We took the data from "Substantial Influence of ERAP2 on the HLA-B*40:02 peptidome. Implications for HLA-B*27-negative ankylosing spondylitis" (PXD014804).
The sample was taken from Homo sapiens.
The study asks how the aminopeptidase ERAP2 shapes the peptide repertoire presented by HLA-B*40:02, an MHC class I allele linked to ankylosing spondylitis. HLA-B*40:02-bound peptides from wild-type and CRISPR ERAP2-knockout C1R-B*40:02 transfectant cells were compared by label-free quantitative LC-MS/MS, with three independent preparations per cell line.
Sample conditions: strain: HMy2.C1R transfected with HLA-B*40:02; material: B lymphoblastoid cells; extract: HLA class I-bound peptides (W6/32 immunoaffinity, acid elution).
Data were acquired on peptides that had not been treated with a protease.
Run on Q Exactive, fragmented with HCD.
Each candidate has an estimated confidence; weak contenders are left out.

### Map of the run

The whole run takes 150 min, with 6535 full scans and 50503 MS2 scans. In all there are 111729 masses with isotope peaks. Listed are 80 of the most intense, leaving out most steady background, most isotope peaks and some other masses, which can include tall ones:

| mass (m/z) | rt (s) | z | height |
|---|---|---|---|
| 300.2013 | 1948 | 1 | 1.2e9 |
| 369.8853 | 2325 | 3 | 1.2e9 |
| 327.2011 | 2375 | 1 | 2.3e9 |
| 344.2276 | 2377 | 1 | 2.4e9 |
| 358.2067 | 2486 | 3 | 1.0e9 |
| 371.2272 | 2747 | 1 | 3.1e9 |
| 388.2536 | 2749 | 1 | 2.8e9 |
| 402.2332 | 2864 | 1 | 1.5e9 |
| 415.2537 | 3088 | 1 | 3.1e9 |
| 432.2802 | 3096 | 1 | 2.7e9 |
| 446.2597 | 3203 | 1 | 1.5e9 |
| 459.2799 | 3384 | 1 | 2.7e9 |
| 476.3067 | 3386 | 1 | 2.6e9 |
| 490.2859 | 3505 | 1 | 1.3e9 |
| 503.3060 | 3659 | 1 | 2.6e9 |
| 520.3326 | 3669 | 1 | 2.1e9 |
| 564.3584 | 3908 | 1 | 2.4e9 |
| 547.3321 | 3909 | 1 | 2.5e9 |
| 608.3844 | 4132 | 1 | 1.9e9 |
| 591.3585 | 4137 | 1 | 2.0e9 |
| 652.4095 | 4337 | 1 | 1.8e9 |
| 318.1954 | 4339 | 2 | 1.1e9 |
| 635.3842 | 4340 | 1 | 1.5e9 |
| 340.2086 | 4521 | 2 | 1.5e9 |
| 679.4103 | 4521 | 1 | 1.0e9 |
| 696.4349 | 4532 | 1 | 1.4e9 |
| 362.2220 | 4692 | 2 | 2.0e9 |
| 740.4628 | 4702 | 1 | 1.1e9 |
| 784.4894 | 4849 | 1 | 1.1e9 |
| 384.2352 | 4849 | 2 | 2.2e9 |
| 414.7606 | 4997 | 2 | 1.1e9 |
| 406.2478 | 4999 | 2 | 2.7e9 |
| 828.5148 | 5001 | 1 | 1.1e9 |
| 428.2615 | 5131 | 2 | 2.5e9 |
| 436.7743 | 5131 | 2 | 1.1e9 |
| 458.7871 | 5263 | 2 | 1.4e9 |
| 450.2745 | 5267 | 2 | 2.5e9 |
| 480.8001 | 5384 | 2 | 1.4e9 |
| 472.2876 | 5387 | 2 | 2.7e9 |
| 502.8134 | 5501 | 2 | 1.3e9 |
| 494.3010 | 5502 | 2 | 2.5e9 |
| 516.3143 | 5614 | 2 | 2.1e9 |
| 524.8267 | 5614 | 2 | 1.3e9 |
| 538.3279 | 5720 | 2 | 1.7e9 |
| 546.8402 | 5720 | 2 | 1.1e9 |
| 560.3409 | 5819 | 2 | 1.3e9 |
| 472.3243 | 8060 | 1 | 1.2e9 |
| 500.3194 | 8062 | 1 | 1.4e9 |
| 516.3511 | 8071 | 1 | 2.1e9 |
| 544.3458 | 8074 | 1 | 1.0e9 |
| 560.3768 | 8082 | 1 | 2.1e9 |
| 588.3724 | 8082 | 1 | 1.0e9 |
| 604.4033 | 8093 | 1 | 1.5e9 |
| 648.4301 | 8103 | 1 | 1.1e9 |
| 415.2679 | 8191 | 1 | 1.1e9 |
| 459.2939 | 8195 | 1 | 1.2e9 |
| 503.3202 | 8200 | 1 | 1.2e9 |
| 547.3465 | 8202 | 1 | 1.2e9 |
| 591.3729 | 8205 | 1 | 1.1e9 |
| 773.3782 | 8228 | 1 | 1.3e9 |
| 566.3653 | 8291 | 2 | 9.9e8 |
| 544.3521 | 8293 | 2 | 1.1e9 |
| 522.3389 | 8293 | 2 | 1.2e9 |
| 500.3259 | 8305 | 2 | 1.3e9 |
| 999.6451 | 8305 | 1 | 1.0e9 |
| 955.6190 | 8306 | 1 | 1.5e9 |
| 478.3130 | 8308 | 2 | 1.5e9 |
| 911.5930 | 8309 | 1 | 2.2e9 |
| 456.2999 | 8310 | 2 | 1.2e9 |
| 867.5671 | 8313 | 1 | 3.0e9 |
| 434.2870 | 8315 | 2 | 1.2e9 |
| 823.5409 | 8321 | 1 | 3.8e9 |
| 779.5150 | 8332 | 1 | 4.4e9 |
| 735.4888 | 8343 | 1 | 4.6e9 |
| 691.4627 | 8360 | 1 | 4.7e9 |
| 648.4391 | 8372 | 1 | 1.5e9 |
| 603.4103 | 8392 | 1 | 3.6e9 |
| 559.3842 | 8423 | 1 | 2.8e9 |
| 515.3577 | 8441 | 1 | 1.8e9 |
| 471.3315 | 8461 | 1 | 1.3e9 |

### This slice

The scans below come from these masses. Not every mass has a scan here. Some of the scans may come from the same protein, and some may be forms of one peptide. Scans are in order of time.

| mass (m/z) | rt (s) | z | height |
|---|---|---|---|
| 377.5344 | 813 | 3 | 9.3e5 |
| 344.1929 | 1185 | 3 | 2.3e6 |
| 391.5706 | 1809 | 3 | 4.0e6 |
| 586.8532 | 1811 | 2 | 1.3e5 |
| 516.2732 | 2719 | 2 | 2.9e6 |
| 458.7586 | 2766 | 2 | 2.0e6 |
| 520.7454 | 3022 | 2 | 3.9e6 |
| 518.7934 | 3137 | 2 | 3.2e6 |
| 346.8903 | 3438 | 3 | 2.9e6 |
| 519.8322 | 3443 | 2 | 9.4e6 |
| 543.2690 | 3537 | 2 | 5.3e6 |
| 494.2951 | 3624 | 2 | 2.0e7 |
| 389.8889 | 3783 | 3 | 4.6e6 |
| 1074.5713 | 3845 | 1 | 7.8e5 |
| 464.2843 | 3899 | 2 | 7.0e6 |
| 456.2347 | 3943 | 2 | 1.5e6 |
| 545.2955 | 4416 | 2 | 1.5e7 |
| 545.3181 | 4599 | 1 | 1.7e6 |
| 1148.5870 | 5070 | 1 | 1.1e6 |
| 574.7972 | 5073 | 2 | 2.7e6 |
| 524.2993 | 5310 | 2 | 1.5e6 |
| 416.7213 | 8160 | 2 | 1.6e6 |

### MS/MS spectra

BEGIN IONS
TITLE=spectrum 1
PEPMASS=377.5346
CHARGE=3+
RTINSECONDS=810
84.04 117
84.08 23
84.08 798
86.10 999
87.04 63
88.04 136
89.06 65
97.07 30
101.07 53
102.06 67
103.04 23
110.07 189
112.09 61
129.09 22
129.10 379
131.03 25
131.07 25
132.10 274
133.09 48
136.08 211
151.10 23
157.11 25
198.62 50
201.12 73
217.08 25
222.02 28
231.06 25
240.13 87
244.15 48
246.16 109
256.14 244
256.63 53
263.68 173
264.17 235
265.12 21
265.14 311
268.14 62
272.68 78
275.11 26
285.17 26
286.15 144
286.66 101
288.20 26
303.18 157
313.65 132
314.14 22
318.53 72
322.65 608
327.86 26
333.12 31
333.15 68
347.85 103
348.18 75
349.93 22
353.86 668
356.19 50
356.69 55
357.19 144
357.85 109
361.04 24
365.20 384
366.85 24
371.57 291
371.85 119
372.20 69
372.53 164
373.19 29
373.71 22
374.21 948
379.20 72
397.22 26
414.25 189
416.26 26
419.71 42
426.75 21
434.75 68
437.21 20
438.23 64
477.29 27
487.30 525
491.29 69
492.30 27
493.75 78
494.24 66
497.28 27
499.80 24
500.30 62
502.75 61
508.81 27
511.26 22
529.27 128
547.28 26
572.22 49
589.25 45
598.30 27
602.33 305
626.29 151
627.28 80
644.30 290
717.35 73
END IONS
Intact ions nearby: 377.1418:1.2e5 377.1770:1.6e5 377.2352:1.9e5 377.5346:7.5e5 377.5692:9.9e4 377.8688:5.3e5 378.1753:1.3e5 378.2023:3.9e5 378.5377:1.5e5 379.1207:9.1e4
Sequence: REKDDIQRA
Conf.: very strong, 99%
From: Plastin-2 (LCP1, P13796)
Fragment matches: y2 (246.16), y3 (374.21), y4 (487.30), y4^2 (244.15), y5 (602.33), y6 (717.35), b2 (286.15), b3 (414.25), b4 (529.27), b4^2 (265.14), b5 (644.30), b5^2 (322.65), b6^2 (379.20), y3-17 (357.19), b2-18 (268.14), b3-17 (397.22), b3-18^2 (198.62), b4-18 (511.26), b4-18^2 (256.14), b5-18 (626.29), b5-18^2 (313.65), b5-17^2 (314.14), internal-DD (231.06), internal-QR (285.17), immonium E-18 (84.04), immonium K-17 (84.08), immonium L/I (86.10), immonium D (88.04), immonium Q (101.07), immonium E (102.06), immonium R-17 (112.09)

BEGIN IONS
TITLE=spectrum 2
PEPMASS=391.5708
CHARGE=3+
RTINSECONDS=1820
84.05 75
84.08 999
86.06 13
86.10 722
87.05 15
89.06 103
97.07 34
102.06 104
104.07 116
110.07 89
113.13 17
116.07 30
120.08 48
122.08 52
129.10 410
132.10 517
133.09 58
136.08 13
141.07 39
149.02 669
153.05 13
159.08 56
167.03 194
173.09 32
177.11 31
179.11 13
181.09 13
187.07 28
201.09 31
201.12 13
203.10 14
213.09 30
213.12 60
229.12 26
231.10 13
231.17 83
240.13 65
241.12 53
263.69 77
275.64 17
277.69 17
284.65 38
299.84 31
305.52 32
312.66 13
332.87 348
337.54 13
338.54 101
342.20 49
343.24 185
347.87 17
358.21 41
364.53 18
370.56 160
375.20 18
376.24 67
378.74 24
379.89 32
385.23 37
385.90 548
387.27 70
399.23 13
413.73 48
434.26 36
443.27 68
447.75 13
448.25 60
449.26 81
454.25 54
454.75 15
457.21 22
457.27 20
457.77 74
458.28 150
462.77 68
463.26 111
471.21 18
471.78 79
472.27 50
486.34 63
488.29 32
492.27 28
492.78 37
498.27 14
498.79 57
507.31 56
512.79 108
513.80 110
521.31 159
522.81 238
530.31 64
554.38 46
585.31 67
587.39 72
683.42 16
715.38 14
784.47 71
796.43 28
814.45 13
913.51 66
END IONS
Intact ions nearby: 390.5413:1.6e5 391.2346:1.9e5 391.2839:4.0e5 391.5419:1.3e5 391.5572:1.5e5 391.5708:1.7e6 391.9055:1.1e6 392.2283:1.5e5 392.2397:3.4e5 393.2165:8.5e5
Sequence: KETEARKVVL
Conf.: very strong, 99%
From: Transmembrane protein 209 (TMEM209, Q96SK2)
Fragment matches: y1 (132.10), y2 (231.17), y6^2 (343.24), y8^2 (458.28), y9^2 (522.81), b6 (715.38), b8^2 (471.78), b9^2 (521.31), y9-18^2 (513.80), b2-18 (240.13), b2-17 (241.12), b4-17 (471.21), b7-17^2 (413.73), b8-18^2 (462.77), b8-17^2 (463.26), b9-17^2 (512.79), prec-17^3 (385.90), immonium E-18 (84.05), immonium K-17 (84.08), immonium L/I (86.10), immonium E (102.06)

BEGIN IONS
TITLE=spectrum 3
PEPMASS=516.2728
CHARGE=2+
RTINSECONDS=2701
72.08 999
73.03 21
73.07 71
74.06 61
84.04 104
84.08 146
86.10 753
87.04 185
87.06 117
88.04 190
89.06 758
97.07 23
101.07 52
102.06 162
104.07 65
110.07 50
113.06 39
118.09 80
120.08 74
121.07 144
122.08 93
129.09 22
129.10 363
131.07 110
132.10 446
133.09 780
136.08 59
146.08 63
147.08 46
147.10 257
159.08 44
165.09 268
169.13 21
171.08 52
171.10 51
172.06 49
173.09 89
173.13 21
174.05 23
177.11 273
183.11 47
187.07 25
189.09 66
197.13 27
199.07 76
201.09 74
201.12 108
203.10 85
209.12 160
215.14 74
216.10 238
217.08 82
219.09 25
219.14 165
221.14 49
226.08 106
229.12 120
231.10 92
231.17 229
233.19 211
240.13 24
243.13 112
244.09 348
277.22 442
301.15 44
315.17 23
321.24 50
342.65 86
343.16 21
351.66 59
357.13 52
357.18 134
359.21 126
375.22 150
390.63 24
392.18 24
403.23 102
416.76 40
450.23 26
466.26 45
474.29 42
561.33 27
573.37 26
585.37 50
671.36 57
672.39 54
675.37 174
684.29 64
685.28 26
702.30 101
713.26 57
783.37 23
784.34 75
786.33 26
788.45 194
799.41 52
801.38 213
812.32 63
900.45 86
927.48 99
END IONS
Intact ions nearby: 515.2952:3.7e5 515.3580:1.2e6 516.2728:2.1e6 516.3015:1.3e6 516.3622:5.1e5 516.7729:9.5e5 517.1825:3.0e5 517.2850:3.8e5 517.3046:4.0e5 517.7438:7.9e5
Sequence: NELNSVKEV
Conf.: very strong, 99%
From: Aftiphilin (AFTPH, Q6ULP2)
Fragment matches: y1 (118.09), y3 (375.22), y4 (474.29), y5 (561.33), y6 (675.37), y7 (788.45), b2 (244.09), b3 (357.18), y2-18 (229.12), b2-18 (226.08), a1 (87.06), a2 (216.10), internal-NSV (301.15), immonium V (72.08), immonium E-18 (84.04), immonium K-17 (84.08), immonium L/I (86.10), immonium E (102.06)

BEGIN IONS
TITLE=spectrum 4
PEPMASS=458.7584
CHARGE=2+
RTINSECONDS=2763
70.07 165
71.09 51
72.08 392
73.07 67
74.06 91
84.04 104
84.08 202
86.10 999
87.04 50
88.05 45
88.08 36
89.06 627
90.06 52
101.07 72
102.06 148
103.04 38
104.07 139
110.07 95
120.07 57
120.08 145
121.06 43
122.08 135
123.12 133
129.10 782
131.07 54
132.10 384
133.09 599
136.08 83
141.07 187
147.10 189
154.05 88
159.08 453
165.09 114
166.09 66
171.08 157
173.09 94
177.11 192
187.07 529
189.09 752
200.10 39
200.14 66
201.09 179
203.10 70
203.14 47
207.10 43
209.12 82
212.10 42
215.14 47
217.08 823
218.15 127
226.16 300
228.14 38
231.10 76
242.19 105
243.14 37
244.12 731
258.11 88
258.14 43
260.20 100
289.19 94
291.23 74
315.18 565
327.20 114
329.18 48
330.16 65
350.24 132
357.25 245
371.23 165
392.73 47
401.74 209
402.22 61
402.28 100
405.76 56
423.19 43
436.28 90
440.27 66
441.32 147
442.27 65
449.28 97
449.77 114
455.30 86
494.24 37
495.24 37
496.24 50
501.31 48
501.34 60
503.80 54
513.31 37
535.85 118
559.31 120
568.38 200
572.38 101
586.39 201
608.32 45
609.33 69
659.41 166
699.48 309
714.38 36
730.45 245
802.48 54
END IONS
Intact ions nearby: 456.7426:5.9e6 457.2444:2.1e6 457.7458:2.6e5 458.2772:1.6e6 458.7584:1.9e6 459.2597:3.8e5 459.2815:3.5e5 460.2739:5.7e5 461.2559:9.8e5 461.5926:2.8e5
Sequence: GEASAVLAKA
Conf.: very strong, 99%
From: Stomatin-like protein 2, mitochondrial (STOML2, Q9UJZ1)
Fragment matches: y1 (90.06), y2 (218.15), y3 (289.19), y5 (501.34), y6 (572.38), y7 (659.41), y8 (730.45), b2 (187.07), b3 (258.11), y2-18 (200.14), a2 (159.08), internal-SAV (258.14), internal-ASAV (329.18), internal-SAVL (371.23), immonium V (72.08), immonium E-18 (84.04), immonium K-17 (84.08), immonium L/I (86.10), immonium E (102.06)

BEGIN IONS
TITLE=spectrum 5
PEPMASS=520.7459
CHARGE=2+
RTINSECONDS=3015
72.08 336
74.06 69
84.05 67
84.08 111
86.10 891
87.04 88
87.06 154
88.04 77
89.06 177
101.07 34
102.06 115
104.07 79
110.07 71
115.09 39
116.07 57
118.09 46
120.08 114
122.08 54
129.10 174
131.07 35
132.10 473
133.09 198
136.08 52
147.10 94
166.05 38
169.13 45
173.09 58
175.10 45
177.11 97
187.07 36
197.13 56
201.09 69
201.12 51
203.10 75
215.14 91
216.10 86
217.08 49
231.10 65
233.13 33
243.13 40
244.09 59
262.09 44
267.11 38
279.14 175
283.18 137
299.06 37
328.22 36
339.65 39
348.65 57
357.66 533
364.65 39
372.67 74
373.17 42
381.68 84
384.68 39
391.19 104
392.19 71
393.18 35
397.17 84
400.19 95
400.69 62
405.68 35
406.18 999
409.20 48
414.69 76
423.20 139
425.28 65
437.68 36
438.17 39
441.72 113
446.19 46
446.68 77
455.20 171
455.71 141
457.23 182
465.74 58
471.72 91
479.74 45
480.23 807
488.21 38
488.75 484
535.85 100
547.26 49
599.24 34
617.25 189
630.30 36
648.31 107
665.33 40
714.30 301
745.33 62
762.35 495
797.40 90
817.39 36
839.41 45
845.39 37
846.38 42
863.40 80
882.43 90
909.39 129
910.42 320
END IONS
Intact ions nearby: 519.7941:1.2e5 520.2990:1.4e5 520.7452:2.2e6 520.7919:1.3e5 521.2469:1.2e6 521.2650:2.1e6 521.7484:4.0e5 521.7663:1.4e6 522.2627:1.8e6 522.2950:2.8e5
Sequence: NERFTNM[Oxidation]L
Conf.: very strong, 99%
From: Chromatin target of PRMT1 protein (CHTOP, Q9Y3Y2)
Fragment matches: y1 (132.10), y2 (279.14), y3 (393.18), y6 (797.40), b2 (244.09), b3 (400.19), b4 (547.26), b5 (648.31), b6 (762.35), b6^2 (381.68), b7 (909.39), b7^2 (455.20), y2-64 (215.14), b5-18 (630.30), b6-17 (745.33), b6-18^2 (372.67), b6-17^2 (373.17), b7-64 (845.39), b7-18^2 (446.19), b7-17^2 (446.68), a1 (87.06), a2 (216.10), prec-64^2 (488.75), immonium T (74.06), immonium E-18 (84.05), immonium L/I (86.10), immonium E (102.06), immonium F (120.08)

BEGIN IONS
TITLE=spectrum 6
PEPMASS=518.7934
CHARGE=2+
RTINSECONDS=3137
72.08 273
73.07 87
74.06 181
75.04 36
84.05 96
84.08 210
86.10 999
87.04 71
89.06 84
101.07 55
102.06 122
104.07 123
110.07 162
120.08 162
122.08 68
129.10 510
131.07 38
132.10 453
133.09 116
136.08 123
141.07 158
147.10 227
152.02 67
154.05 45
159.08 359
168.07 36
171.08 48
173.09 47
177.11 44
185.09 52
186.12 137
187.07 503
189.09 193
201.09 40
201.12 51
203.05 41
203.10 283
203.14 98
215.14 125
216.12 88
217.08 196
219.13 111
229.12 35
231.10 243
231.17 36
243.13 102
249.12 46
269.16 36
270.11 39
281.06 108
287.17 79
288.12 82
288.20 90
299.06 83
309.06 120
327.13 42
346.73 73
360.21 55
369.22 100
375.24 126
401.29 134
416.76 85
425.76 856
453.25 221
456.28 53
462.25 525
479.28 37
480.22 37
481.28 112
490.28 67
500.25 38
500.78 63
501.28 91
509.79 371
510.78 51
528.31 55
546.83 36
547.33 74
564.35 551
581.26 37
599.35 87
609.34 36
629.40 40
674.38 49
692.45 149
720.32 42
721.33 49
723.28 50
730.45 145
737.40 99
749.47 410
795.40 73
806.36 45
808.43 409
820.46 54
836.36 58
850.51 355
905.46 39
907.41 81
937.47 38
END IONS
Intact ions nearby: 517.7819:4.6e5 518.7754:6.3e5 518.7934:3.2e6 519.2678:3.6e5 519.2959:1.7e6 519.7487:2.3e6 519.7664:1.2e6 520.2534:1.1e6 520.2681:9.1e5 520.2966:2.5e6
Sequence: GETGKYLRL
Conf.: very strong, 99%
From: Proto-oncogene tyrosine-protein kinase Src (SRC, P12931)
Fragment matches: y1 (132.10), y2 (288.20), y3 (401.29), y4 (564.35), y5 (692.45), y5^2 (346.73), y6 (749.47), y6^2 (375.24), y7 (850.51), y7^2 (425.76), y8^2 (490.28), b2 (187.07), b3 (288.12), b8^2 (453.25), y7-18^2 (416.76), y8-18^2 (481.28), b3-18 (270.11), b4-18 (327.13), a2 (159.08), prec-18^2 (509.79), internal-GK (186.12), internal-ET-28 (203.10), internal-ET (231.10), internal-TGK-18 (269.16), internal-TGK (287.17), immonium T (74.06), immonium E-18 (84.05), immonium K-17 (84.08), immonium L/I (86.10), immonium E (102.06), immonium Y (136.08)

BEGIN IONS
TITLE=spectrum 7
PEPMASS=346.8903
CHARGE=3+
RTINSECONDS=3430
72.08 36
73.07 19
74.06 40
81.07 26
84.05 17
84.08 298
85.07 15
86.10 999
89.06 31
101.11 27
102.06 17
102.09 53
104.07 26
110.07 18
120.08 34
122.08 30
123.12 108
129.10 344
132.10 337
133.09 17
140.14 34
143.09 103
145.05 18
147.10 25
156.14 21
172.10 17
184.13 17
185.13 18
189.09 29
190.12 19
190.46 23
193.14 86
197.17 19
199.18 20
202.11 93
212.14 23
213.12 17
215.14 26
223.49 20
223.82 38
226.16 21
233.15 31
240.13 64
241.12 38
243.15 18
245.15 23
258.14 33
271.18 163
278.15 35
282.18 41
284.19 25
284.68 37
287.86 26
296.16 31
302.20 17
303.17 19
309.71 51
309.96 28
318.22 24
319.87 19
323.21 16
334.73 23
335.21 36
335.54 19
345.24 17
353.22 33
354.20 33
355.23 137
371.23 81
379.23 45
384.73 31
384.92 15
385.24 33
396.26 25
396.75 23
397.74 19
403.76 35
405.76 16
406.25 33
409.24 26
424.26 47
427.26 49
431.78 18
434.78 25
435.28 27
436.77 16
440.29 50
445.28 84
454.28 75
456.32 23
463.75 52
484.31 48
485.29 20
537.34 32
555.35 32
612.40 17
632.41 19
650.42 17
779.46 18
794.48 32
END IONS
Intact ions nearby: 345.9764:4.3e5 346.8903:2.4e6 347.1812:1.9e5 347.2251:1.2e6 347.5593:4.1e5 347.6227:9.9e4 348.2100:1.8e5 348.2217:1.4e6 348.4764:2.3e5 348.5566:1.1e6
Sequence: KELIKPPTI
Conf.: very strong, 99%
From: AP-3 complex subunit mu-1 (AP3M1, Q9Y2T2) (or a close relative)
Fragment matches: y1 (132.10), y2 (233.15), y4 (427.26), y5 (555.35), b2 (258.14), b3 (371.23), b4 (484.31), b5 (612.40), b6^2 (355.23), b7^2 (403.76), b8^2 (454.28), y2-18 (215.14), y4-18 (409.24), y5-18 (537.34), y6-18 (650.42), b2-18 (240.13), b2-17 (241.12), b3-18 (353.22), b3-17 (354.20), b8-18^2 (445.28), a1 (101.11), a4 (456.32), internal-KP (226.16), internal-PPT-18 (278.15), internal-PPT (296.16), internal-KPP (323.21), internal-KPPT (424.26), immonium T (74.06), immonium E-18 (84.05), immonium K-17 (84.08), immonium L/I (86.10), immonium E (102.06)

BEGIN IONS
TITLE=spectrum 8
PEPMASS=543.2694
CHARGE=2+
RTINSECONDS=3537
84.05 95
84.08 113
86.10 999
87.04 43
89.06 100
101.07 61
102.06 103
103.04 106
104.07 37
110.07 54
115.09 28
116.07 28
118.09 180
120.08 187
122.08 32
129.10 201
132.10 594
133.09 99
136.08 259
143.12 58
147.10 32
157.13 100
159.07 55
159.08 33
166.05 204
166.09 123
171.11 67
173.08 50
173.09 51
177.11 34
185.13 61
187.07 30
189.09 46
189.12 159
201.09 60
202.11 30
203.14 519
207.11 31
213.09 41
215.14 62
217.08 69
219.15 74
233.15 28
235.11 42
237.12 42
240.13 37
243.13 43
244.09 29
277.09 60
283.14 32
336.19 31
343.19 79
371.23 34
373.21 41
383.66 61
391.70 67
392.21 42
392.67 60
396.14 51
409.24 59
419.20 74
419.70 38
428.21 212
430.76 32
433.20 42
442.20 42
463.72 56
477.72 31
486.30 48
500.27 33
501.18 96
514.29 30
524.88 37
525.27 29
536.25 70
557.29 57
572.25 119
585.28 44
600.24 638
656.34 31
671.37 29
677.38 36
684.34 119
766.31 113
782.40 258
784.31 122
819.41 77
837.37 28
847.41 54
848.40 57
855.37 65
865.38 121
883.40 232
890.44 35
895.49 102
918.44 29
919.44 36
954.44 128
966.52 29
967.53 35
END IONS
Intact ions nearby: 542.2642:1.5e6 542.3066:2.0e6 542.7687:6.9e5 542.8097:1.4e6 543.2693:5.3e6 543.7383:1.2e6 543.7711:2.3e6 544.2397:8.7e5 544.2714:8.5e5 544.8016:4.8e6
Sequence: SEM[Oxidation]HVPSVAL
Conf.: very strong, 99%
From: Phosphatidylinositol 4,5-bisphosphate 3-kinase catalytic subunit delta isoform (PIK3CD, O00329)
Fragment matches: y1 (132.10), y2 (203.14), y5 (486.30), b2 (217.08), b4 (501.18), b5 (600.24), b7^2 (392.67), b8 (883.40), b8^2 (442.20), b9 (954.44), b9^2 (477.72), y2-18 (185.13), y4-18 (371.23), b5-64 (536.25), b7-18 (766.31), b7-18^2 (383.66), b8-18 (865.38), b8-18^2 (433.20), b9-64 (890.44), a2 (189.09), a5 (572.25), internal-VA-28 (143.12), internal-VA (171.11), internal-EM[Oxidation] (277.09), immonium E-18 (84.05), immonium L/I (86.10), immonium E (102.06), immonium H (110.07)

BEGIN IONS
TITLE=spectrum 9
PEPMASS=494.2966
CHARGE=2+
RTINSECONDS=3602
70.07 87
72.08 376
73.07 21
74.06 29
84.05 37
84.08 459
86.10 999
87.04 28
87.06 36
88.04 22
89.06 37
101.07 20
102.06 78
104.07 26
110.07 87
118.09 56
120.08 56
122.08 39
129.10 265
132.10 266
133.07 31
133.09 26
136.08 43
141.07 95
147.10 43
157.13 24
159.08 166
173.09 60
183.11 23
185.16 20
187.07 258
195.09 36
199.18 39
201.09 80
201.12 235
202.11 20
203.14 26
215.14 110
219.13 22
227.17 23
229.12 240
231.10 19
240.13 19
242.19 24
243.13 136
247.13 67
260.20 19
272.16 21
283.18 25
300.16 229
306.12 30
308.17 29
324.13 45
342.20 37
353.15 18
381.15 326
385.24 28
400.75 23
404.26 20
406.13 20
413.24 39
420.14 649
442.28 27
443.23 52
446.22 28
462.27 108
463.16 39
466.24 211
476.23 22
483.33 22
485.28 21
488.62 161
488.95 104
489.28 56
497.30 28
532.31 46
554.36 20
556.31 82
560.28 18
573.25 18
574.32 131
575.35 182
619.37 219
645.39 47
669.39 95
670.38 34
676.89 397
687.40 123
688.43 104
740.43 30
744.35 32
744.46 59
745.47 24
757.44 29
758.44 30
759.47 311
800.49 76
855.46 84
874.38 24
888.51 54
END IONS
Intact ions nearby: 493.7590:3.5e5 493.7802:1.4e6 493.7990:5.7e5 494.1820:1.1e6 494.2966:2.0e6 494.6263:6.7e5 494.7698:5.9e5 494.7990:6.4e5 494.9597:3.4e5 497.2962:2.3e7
Sequence: VEALLSRTV
Conf.: very strong, 99%
From: Integral membrane protein 2A (ITM2A, O43736)
Fragment matches: y1 (118.09), y2 (219.13), y4 (462.27), y5 (575.35), y7 (759.47), y8 (888.51), b2 (229.12), b3 (300.16), b4 (413.24), a2 (201.12), a3 (272.16), a4 (385.24), immonium V (72.08), immonium T (74.06), immonium E-18 (84.05), immonium L/I (86.10), immonium E (102.06)
Likely co-fragmented peptide: GELLKQADL [z=2] - y1 (132.10), b2 (187.07), y2 (247.13), y4 (446.22), y5 (574.32), b6 (669.39), y6 (687.40), b7 (740.43), y7 (800.49), b8 (855.46)

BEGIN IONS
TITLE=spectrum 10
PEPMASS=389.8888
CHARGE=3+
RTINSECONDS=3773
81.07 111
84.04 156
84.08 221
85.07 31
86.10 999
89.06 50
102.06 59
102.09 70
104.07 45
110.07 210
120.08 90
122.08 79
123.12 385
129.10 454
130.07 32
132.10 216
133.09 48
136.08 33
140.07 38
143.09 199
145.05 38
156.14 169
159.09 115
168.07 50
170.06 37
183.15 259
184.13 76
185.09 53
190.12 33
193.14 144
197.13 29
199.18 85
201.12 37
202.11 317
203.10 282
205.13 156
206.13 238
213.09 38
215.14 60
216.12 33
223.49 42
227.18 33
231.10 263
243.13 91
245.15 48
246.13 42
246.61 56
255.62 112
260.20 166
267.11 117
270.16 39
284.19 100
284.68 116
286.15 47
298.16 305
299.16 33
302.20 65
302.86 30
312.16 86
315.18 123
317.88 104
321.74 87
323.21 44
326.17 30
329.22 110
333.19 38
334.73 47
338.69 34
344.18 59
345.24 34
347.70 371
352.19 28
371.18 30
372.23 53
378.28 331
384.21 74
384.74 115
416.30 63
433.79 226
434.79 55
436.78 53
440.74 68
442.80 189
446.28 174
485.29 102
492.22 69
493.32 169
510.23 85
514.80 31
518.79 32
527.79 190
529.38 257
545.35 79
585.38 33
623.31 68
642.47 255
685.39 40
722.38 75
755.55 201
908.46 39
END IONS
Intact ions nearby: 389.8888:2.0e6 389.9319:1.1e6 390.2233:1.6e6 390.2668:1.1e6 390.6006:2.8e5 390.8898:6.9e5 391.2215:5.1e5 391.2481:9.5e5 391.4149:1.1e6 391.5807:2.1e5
Sequence: HEKDLVWKL
Conf.: very strong, 99%
From: Phosphatidylinositol 4,5-bisphosphate 3-kinase catalytic subunit delta isoform (PIK3CD, O00329)
Fragment matches: y1 (132.10), y2 (260.20), y3 (446.28), y4 (545.35), b2 (267.11), b4 (510.23), b4^2 (255.62), b5 (623.31), b5^2 (312.16), b6 (722.38), b7 (908.46), b8^2 (518.79), b4-18 (492.22), b4-18^2 (246.61), prec-17^3 (384.21), immonium E-18 (84.04), immonium K-17 (84.08), immonium L/I (86.10), immonium E (102.06), immonium H (110.07), immonium W (159.09)

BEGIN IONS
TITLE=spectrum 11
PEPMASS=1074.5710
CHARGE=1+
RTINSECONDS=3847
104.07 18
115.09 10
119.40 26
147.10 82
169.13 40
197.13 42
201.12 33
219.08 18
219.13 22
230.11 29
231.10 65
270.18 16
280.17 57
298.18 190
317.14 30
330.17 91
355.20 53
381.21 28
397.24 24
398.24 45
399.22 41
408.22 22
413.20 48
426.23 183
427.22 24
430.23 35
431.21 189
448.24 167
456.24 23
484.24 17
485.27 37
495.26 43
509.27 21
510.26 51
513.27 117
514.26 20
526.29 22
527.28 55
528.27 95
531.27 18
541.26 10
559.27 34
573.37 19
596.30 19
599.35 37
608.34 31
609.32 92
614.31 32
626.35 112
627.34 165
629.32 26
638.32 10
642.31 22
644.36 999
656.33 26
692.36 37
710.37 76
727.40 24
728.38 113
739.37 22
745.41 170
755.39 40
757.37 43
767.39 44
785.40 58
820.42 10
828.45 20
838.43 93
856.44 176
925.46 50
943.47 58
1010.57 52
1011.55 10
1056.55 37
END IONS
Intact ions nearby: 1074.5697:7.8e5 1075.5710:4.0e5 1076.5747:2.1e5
Sequence: TEVTPVTGASL
Conf.: very strong, 99%
From: Double-stranded RNA-specific adenosine deaminase (ADAR, P55265)
Fragment matches: y2 (219.13), y5 (448.24), y7 (644.36), y8 (745.41), b2 (231.10), b3 (330.17), b4 (431.21), b5 (528.27), b6 (627.34), b7 (728.38), b8 (785.40), b9 (856.44), b10 (943.47), y2-18 (201.12), y5-18 (430.23), y7-18 (626.35), y8-18 (727.40), b5-18 (510.26), b6-18 (609.32), b7-18 (710.37), b8-18 (767.39), b9-18 (838.43), b10-18 (925.46), a9 (828.45), prec-18 (1056.55), internal-PV-28 (169.13), internal-PV (197.13), internal-TGA (230.11), internal-VTP-18 (280.17), internal-VTP (298.18), internal-TGAS (317.14), internal-PVTG (355.20), internal-VTPV (397.24), internal-TPVT (399.22), internal-PVTGA (426.23), internal-PVTGAS (513.27)

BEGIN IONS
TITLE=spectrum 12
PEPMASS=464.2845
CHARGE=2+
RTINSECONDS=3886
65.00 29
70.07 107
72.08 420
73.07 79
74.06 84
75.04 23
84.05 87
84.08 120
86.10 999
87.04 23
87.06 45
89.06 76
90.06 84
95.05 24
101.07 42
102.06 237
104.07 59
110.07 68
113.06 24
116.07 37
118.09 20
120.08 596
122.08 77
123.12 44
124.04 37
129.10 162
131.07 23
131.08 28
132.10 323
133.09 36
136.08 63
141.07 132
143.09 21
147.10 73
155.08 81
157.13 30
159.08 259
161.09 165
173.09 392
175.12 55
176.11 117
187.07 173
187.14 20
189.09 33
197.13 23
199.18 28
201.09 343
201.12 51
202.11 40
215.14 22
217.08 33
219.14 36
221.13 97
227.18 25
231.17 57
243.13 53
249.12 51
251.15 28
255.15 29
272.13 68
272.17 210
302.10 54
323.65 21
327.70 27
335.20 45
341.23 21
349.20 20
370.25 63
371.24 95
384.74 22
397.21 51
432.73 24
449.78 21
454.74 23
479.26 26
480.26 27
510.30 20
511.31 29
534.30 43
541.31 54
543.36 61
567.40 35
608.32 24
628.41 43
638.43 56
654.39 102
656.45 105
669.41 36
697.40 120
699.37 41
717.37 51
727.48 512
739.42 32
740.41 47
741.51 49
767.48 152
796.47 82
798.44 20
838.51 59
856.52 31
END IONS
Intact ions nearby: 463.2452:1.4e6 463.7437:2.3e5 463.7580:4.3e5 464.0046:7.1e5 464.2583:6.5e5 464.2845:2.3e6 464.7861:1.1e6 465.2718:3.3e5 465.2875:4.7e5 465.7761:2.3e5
Sequence: AEAIRILAA
Conf.: very strong, 99%
From: Stomatin-like protein 2, mitochondrial (STOML2, Q9UJZ1)
Fragment matches: y1 (90.06), y2 (161.09), y5 (543.36), y6 (656.45), y7 (727.48), y8 (856.52), b2 (201.09), b3 (272.13), b5 (541.31), b6 (654.39), b6^2 (327.70), b7 (767.48), b8 (838.51), a2 (173.09), internal-AIR (341.23), immonium E-18 (84.05), immonium L/I (86.10), immonium E (102.06)

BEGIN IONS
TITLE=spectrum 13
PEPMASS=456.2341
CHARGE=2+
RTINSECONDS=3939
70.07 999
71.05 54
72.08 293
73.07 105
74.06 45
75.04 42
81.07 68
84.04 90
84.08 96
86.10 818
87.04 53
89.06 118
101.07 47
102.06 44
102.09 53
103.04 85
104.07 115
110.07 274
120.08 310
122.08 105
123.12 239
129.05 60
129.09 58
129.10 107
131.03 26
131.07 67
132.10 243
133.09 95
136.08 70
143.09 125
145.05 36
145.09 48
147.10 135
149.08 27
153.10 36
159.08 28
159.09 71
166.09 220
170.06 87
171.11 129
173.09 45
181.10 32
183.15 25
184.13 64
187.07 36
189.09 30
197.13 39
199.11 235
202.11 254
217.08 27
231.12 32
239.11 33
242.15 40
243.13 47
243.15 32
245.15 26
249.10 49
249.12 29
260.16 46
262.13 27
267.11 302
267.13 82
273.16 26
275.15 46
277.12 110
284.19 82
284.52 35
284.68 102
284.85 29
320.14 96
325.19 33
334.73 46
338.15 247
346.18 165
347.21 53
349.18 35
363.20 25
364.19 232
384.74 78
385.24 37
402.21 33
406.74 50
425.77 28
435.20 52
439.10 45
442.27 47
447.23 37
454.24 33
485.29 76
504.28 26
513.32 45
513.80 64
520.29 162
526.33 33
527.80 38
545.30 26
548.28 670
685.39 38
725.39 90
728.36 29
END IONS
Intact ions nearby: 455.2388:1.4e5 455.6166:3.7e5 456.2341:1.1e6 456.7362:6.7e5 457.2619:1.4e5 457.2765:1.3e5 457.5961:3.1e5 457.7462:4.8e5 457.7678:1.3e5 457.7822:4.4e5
Sequence: HEAPIPTF
Conf.: very strong, 99%
From: SH2 domain-containing protein 2A (SH2D2A, Q9NP31)
Fragment matches: y1 (166.09), y2 (267.13), y3 (364.19), b2 (267.11), b3 (338.15), b4 (435.20), b5 (548.28), y2-18 (249.12), y3-18 (346.18), b2-18 (249.10), b3-18 (320.14), a2 (239.11), a5 (520.29), prec-18^2 (447.23), internal-PT-28 (171.11), internal-PT-18 (181.10), internal-PT (199.11), immonium P (70.07), immonium T (74.06), immonium E-18 (84.04), immonium L/I (86.10), immonium E (102.06), immonium H (110.07), immonium F (120.08)

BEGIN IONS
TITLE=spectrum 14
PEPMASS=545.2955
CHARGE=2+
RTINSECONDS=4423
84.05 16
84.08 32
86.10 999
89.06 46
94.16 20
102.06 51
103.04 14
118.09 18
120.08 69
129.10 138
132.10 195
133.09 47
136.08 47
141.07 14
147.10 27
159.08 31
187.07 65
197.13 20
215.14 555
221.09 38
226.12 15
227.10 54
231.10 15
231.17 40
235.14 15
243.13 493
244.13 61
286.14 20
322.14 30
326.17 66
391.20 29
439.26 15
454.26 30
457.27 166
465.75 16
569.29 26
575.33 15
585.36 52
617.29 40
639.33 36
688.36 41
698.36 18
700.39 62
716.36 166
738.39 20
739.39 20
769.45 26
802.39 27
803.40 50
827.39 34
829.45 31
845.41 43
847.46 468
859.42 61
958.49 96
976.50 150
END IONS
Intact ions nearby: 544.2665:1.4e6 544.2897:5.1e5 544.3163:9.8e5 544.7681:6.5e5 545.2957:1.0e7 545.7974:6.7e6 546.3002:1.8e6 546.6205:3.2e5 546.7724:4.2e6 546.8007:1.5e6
Sequence: IEFDKPEVL
Conf.: very strong, 99%
From: ATP-binding cassette sub-family C member 12 (ABCC12, Q96J65)
Fragment matches: y1 (132.10), y2 (231.17), y4 (457.27), y5 (585.36), y6 (700.39), y7 (847.46), y8 (976.50), b2 (243.13), b7 (859.42), b8 (958.49), y4-18 (439.26), y7-18 (829.45), a2 (215.14), internal-PE (227.10), internal-PEV (326.17), internal-FDK (391.20), internal-KPEV (454.26), immonium E-18 (84.05), immonium K-17 (84.08), immonium L/I (86.10), immonium E (102.06), immonium F (120.08)

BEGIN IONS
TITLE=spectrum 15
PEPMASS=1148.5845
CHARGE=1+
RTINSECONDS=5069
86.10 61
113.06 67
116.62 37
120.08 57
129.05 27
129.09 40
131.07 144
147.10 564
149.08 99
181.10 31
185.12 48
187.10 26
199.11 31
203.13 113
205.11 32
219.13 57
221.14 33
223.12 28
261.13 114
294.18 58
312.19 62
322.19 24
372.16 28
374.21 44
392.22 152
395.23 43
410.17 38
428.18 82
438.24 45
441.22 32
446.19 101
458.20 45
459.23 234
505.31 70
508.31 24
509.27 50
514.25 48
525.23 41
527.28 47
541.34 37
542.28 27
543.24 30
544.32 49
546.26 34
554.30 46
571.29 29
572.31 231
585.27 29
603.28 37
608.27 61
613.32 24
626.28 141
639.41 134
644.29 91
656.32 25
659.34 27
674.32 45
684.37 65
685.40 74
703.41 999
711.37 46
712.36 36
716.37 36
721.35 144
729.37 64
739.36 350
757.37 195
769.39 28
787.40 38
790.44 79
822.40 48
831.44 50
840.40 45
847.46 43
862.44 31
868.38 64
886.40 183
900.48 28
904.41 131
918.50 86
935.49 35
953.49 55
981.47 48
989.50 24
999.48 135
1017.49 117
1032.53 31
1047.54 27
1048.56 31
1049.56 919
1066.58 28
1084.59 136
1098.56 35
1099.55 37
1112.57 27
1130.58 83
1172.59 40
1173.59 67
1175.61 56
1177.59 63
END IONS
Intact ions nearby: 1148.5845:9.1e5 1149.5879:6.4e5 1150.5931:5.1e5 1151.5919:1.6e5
Sequence: TEAGSPTIM[Oxidation]LL
Conf.: very strong, 99%
From: Helicase-like transcription factor (HLTF, Q14527)
Fragment matches: y3 (392.22), y4 (505.31), y6 (703.41), y7 (790.44), y8 (847.46), y9 (918.50), y10 (1047.54), b5 (446.19), b6 (543.24), b7 (644.29), b8 (757.37), b9 (904.41), b10 (1017.49), y3-18 (374.21), y6-64 (639.41), y6-18 (685.40), y9-18 (900.48), b5-18 (428.18), b6-18 (525.23), b7-18 (626.28), b8-18 (739.36), b9-64 (840.40), b9-18 (886.40), b10-64 (953.49), b10-18 (999.48), a8 (729.37), a10 (989.50), prec-64 (1084.59), prec-18 (1130.58), internal-PTI-18 (294.18), internal-PTI (312.19), internal-PTIM[Oxidation] (459.23), internal-PTIM[Oxidation]L (572.31), immonium L/I (86.10)

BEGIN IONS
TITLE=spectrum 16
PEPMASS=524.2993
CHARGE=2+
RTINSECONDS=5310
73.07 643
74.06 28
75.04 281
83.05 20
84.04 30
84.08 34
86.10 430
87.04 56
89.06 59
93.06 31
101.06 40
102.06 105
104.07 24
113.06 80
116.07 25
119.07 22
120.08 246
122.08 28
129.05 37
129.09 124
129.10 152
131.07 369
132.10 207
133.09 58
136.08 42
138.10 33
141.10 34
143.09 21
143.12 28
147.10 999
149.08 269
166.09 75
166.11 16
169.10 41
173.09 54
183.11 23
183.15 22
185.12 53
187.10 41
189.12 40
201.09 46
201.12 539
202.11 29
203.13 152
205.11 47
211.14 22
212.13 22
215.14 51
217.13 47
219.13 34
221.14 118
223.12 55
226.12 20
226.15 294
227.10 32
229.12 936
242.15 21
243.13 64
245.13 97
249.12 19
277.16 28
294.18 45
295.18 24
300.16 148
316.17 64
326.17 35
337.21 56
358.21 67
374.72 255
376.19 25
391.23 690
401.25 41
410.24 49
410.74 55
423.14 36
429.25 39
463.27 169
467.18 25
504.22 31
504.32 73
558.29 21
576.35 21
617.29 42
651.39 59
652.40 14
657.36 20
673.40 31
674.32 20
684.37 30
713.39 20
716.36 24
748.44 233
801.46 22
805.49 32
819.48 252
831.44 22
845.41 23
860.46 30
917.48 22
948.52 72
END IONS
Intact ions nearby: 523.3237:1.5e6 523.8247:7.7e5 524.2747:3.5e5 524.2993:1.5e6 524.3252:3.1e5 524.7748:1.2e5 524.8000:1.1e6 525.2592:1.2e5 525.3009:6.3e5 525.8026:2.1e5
Sequence: VEAPFIPKF
Conf.: very strong, 99%
From: cAMP-dependent protein kinase catalytic subunit alpha (PRKACA, P17612) (or a close relative)
Fragment matches: y1 (166.09), y2 (294.18), y3 (391.23), y4 (504.32), y5 (651.39), y6 (748.44), y6^2 (374.72), y7 (819.48), y7^2 (410.24), y8 (948.52), b2 (229.12), b3 (300.16), b6 (657.36), a2 (201.12), internal-APF (316.17), internal-PFI (358.21), internal-APFI (429.25), immonium E-18 (84.04), immonium K-17 (84.08), immonium L/I (86.10), immonium E (102.06), immonium F (120.08)

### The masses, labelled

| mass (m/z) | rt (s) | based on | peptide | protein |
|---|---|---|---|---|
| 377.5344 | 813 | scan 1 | REKDDIQRA | LCP1 |
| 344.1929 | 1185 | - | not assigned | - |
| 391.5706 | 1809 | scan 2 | KETEARKVVL | TMEM209 |
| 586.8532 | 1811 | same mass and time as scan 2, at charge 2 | KETEARKVVL | TMEM209 |
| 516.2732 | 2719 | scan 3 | NELNSVKEV | AFTPH |
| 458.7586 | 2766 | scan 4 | GEASAVLAKA | STOML2 |
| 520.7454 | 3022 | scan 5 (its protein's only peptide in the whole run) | NERFTNM[Oxidation]L | CHTOP (rests on one peptide) |
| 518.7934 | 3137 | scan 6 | GETGKYLRL | SRC |
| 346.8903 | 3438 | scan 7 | KELIKPPTI | AP3M1 (or a close relative) |
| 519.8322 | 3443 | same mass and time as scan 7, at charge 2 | KELIKPPTI | AP3M1 (or a close relative) |
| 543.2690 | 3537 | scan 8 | SEM[Oxidation]HVPSVAL | PIK3CD |
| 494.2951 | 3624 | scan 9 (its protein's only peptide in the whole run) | VEALLSRTV | ITM2A (rests on one peptide) |
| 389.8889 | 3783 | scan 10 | HEKDLVWKL | PIK3CD |
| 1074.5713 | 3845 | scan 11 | TEVTPVTGASL | ADAR |
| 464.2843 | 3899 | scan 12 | AEAIRILAA | STOML2 |
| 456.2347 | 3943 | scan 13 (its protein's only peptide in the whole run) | HEAPIPTF | SH2D2A (rests on one peptide) |
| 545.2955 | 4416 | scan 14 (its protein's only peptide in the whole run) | IEFDKPEVL | ABCC12 (rests on one peptide) |
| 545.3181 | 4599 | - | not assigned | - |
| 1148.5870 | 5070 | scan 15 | TEAGSPTIM[Oxidation]LL | HLTF |
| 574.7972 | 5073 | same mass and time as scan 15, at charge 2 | TEAGSPTIM[Oxidation]LL | HLTF |
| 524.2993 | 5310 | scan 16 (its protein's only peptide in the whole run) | VEAPFIPKF | PRKACA (or a close relative) (rests on one peptide) |
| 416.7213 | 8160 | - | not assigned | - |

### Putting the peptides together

- Scans 4 and 12: 2 peptides of Stomatin-like protein 2, mitochondrial (STOML2, Q9UJZ1). These scans cover residues 242-251 and 255-263 of its 356 residues.
- Scans 8 and 10: 2 peptides of Phosphatidylinositol 4,5-bisphosphate 3-kinase catalytic subunit delta isoform (PIK3CD, O00329). These scans cover residues 526-534 and 653-662 of its 1044 residues.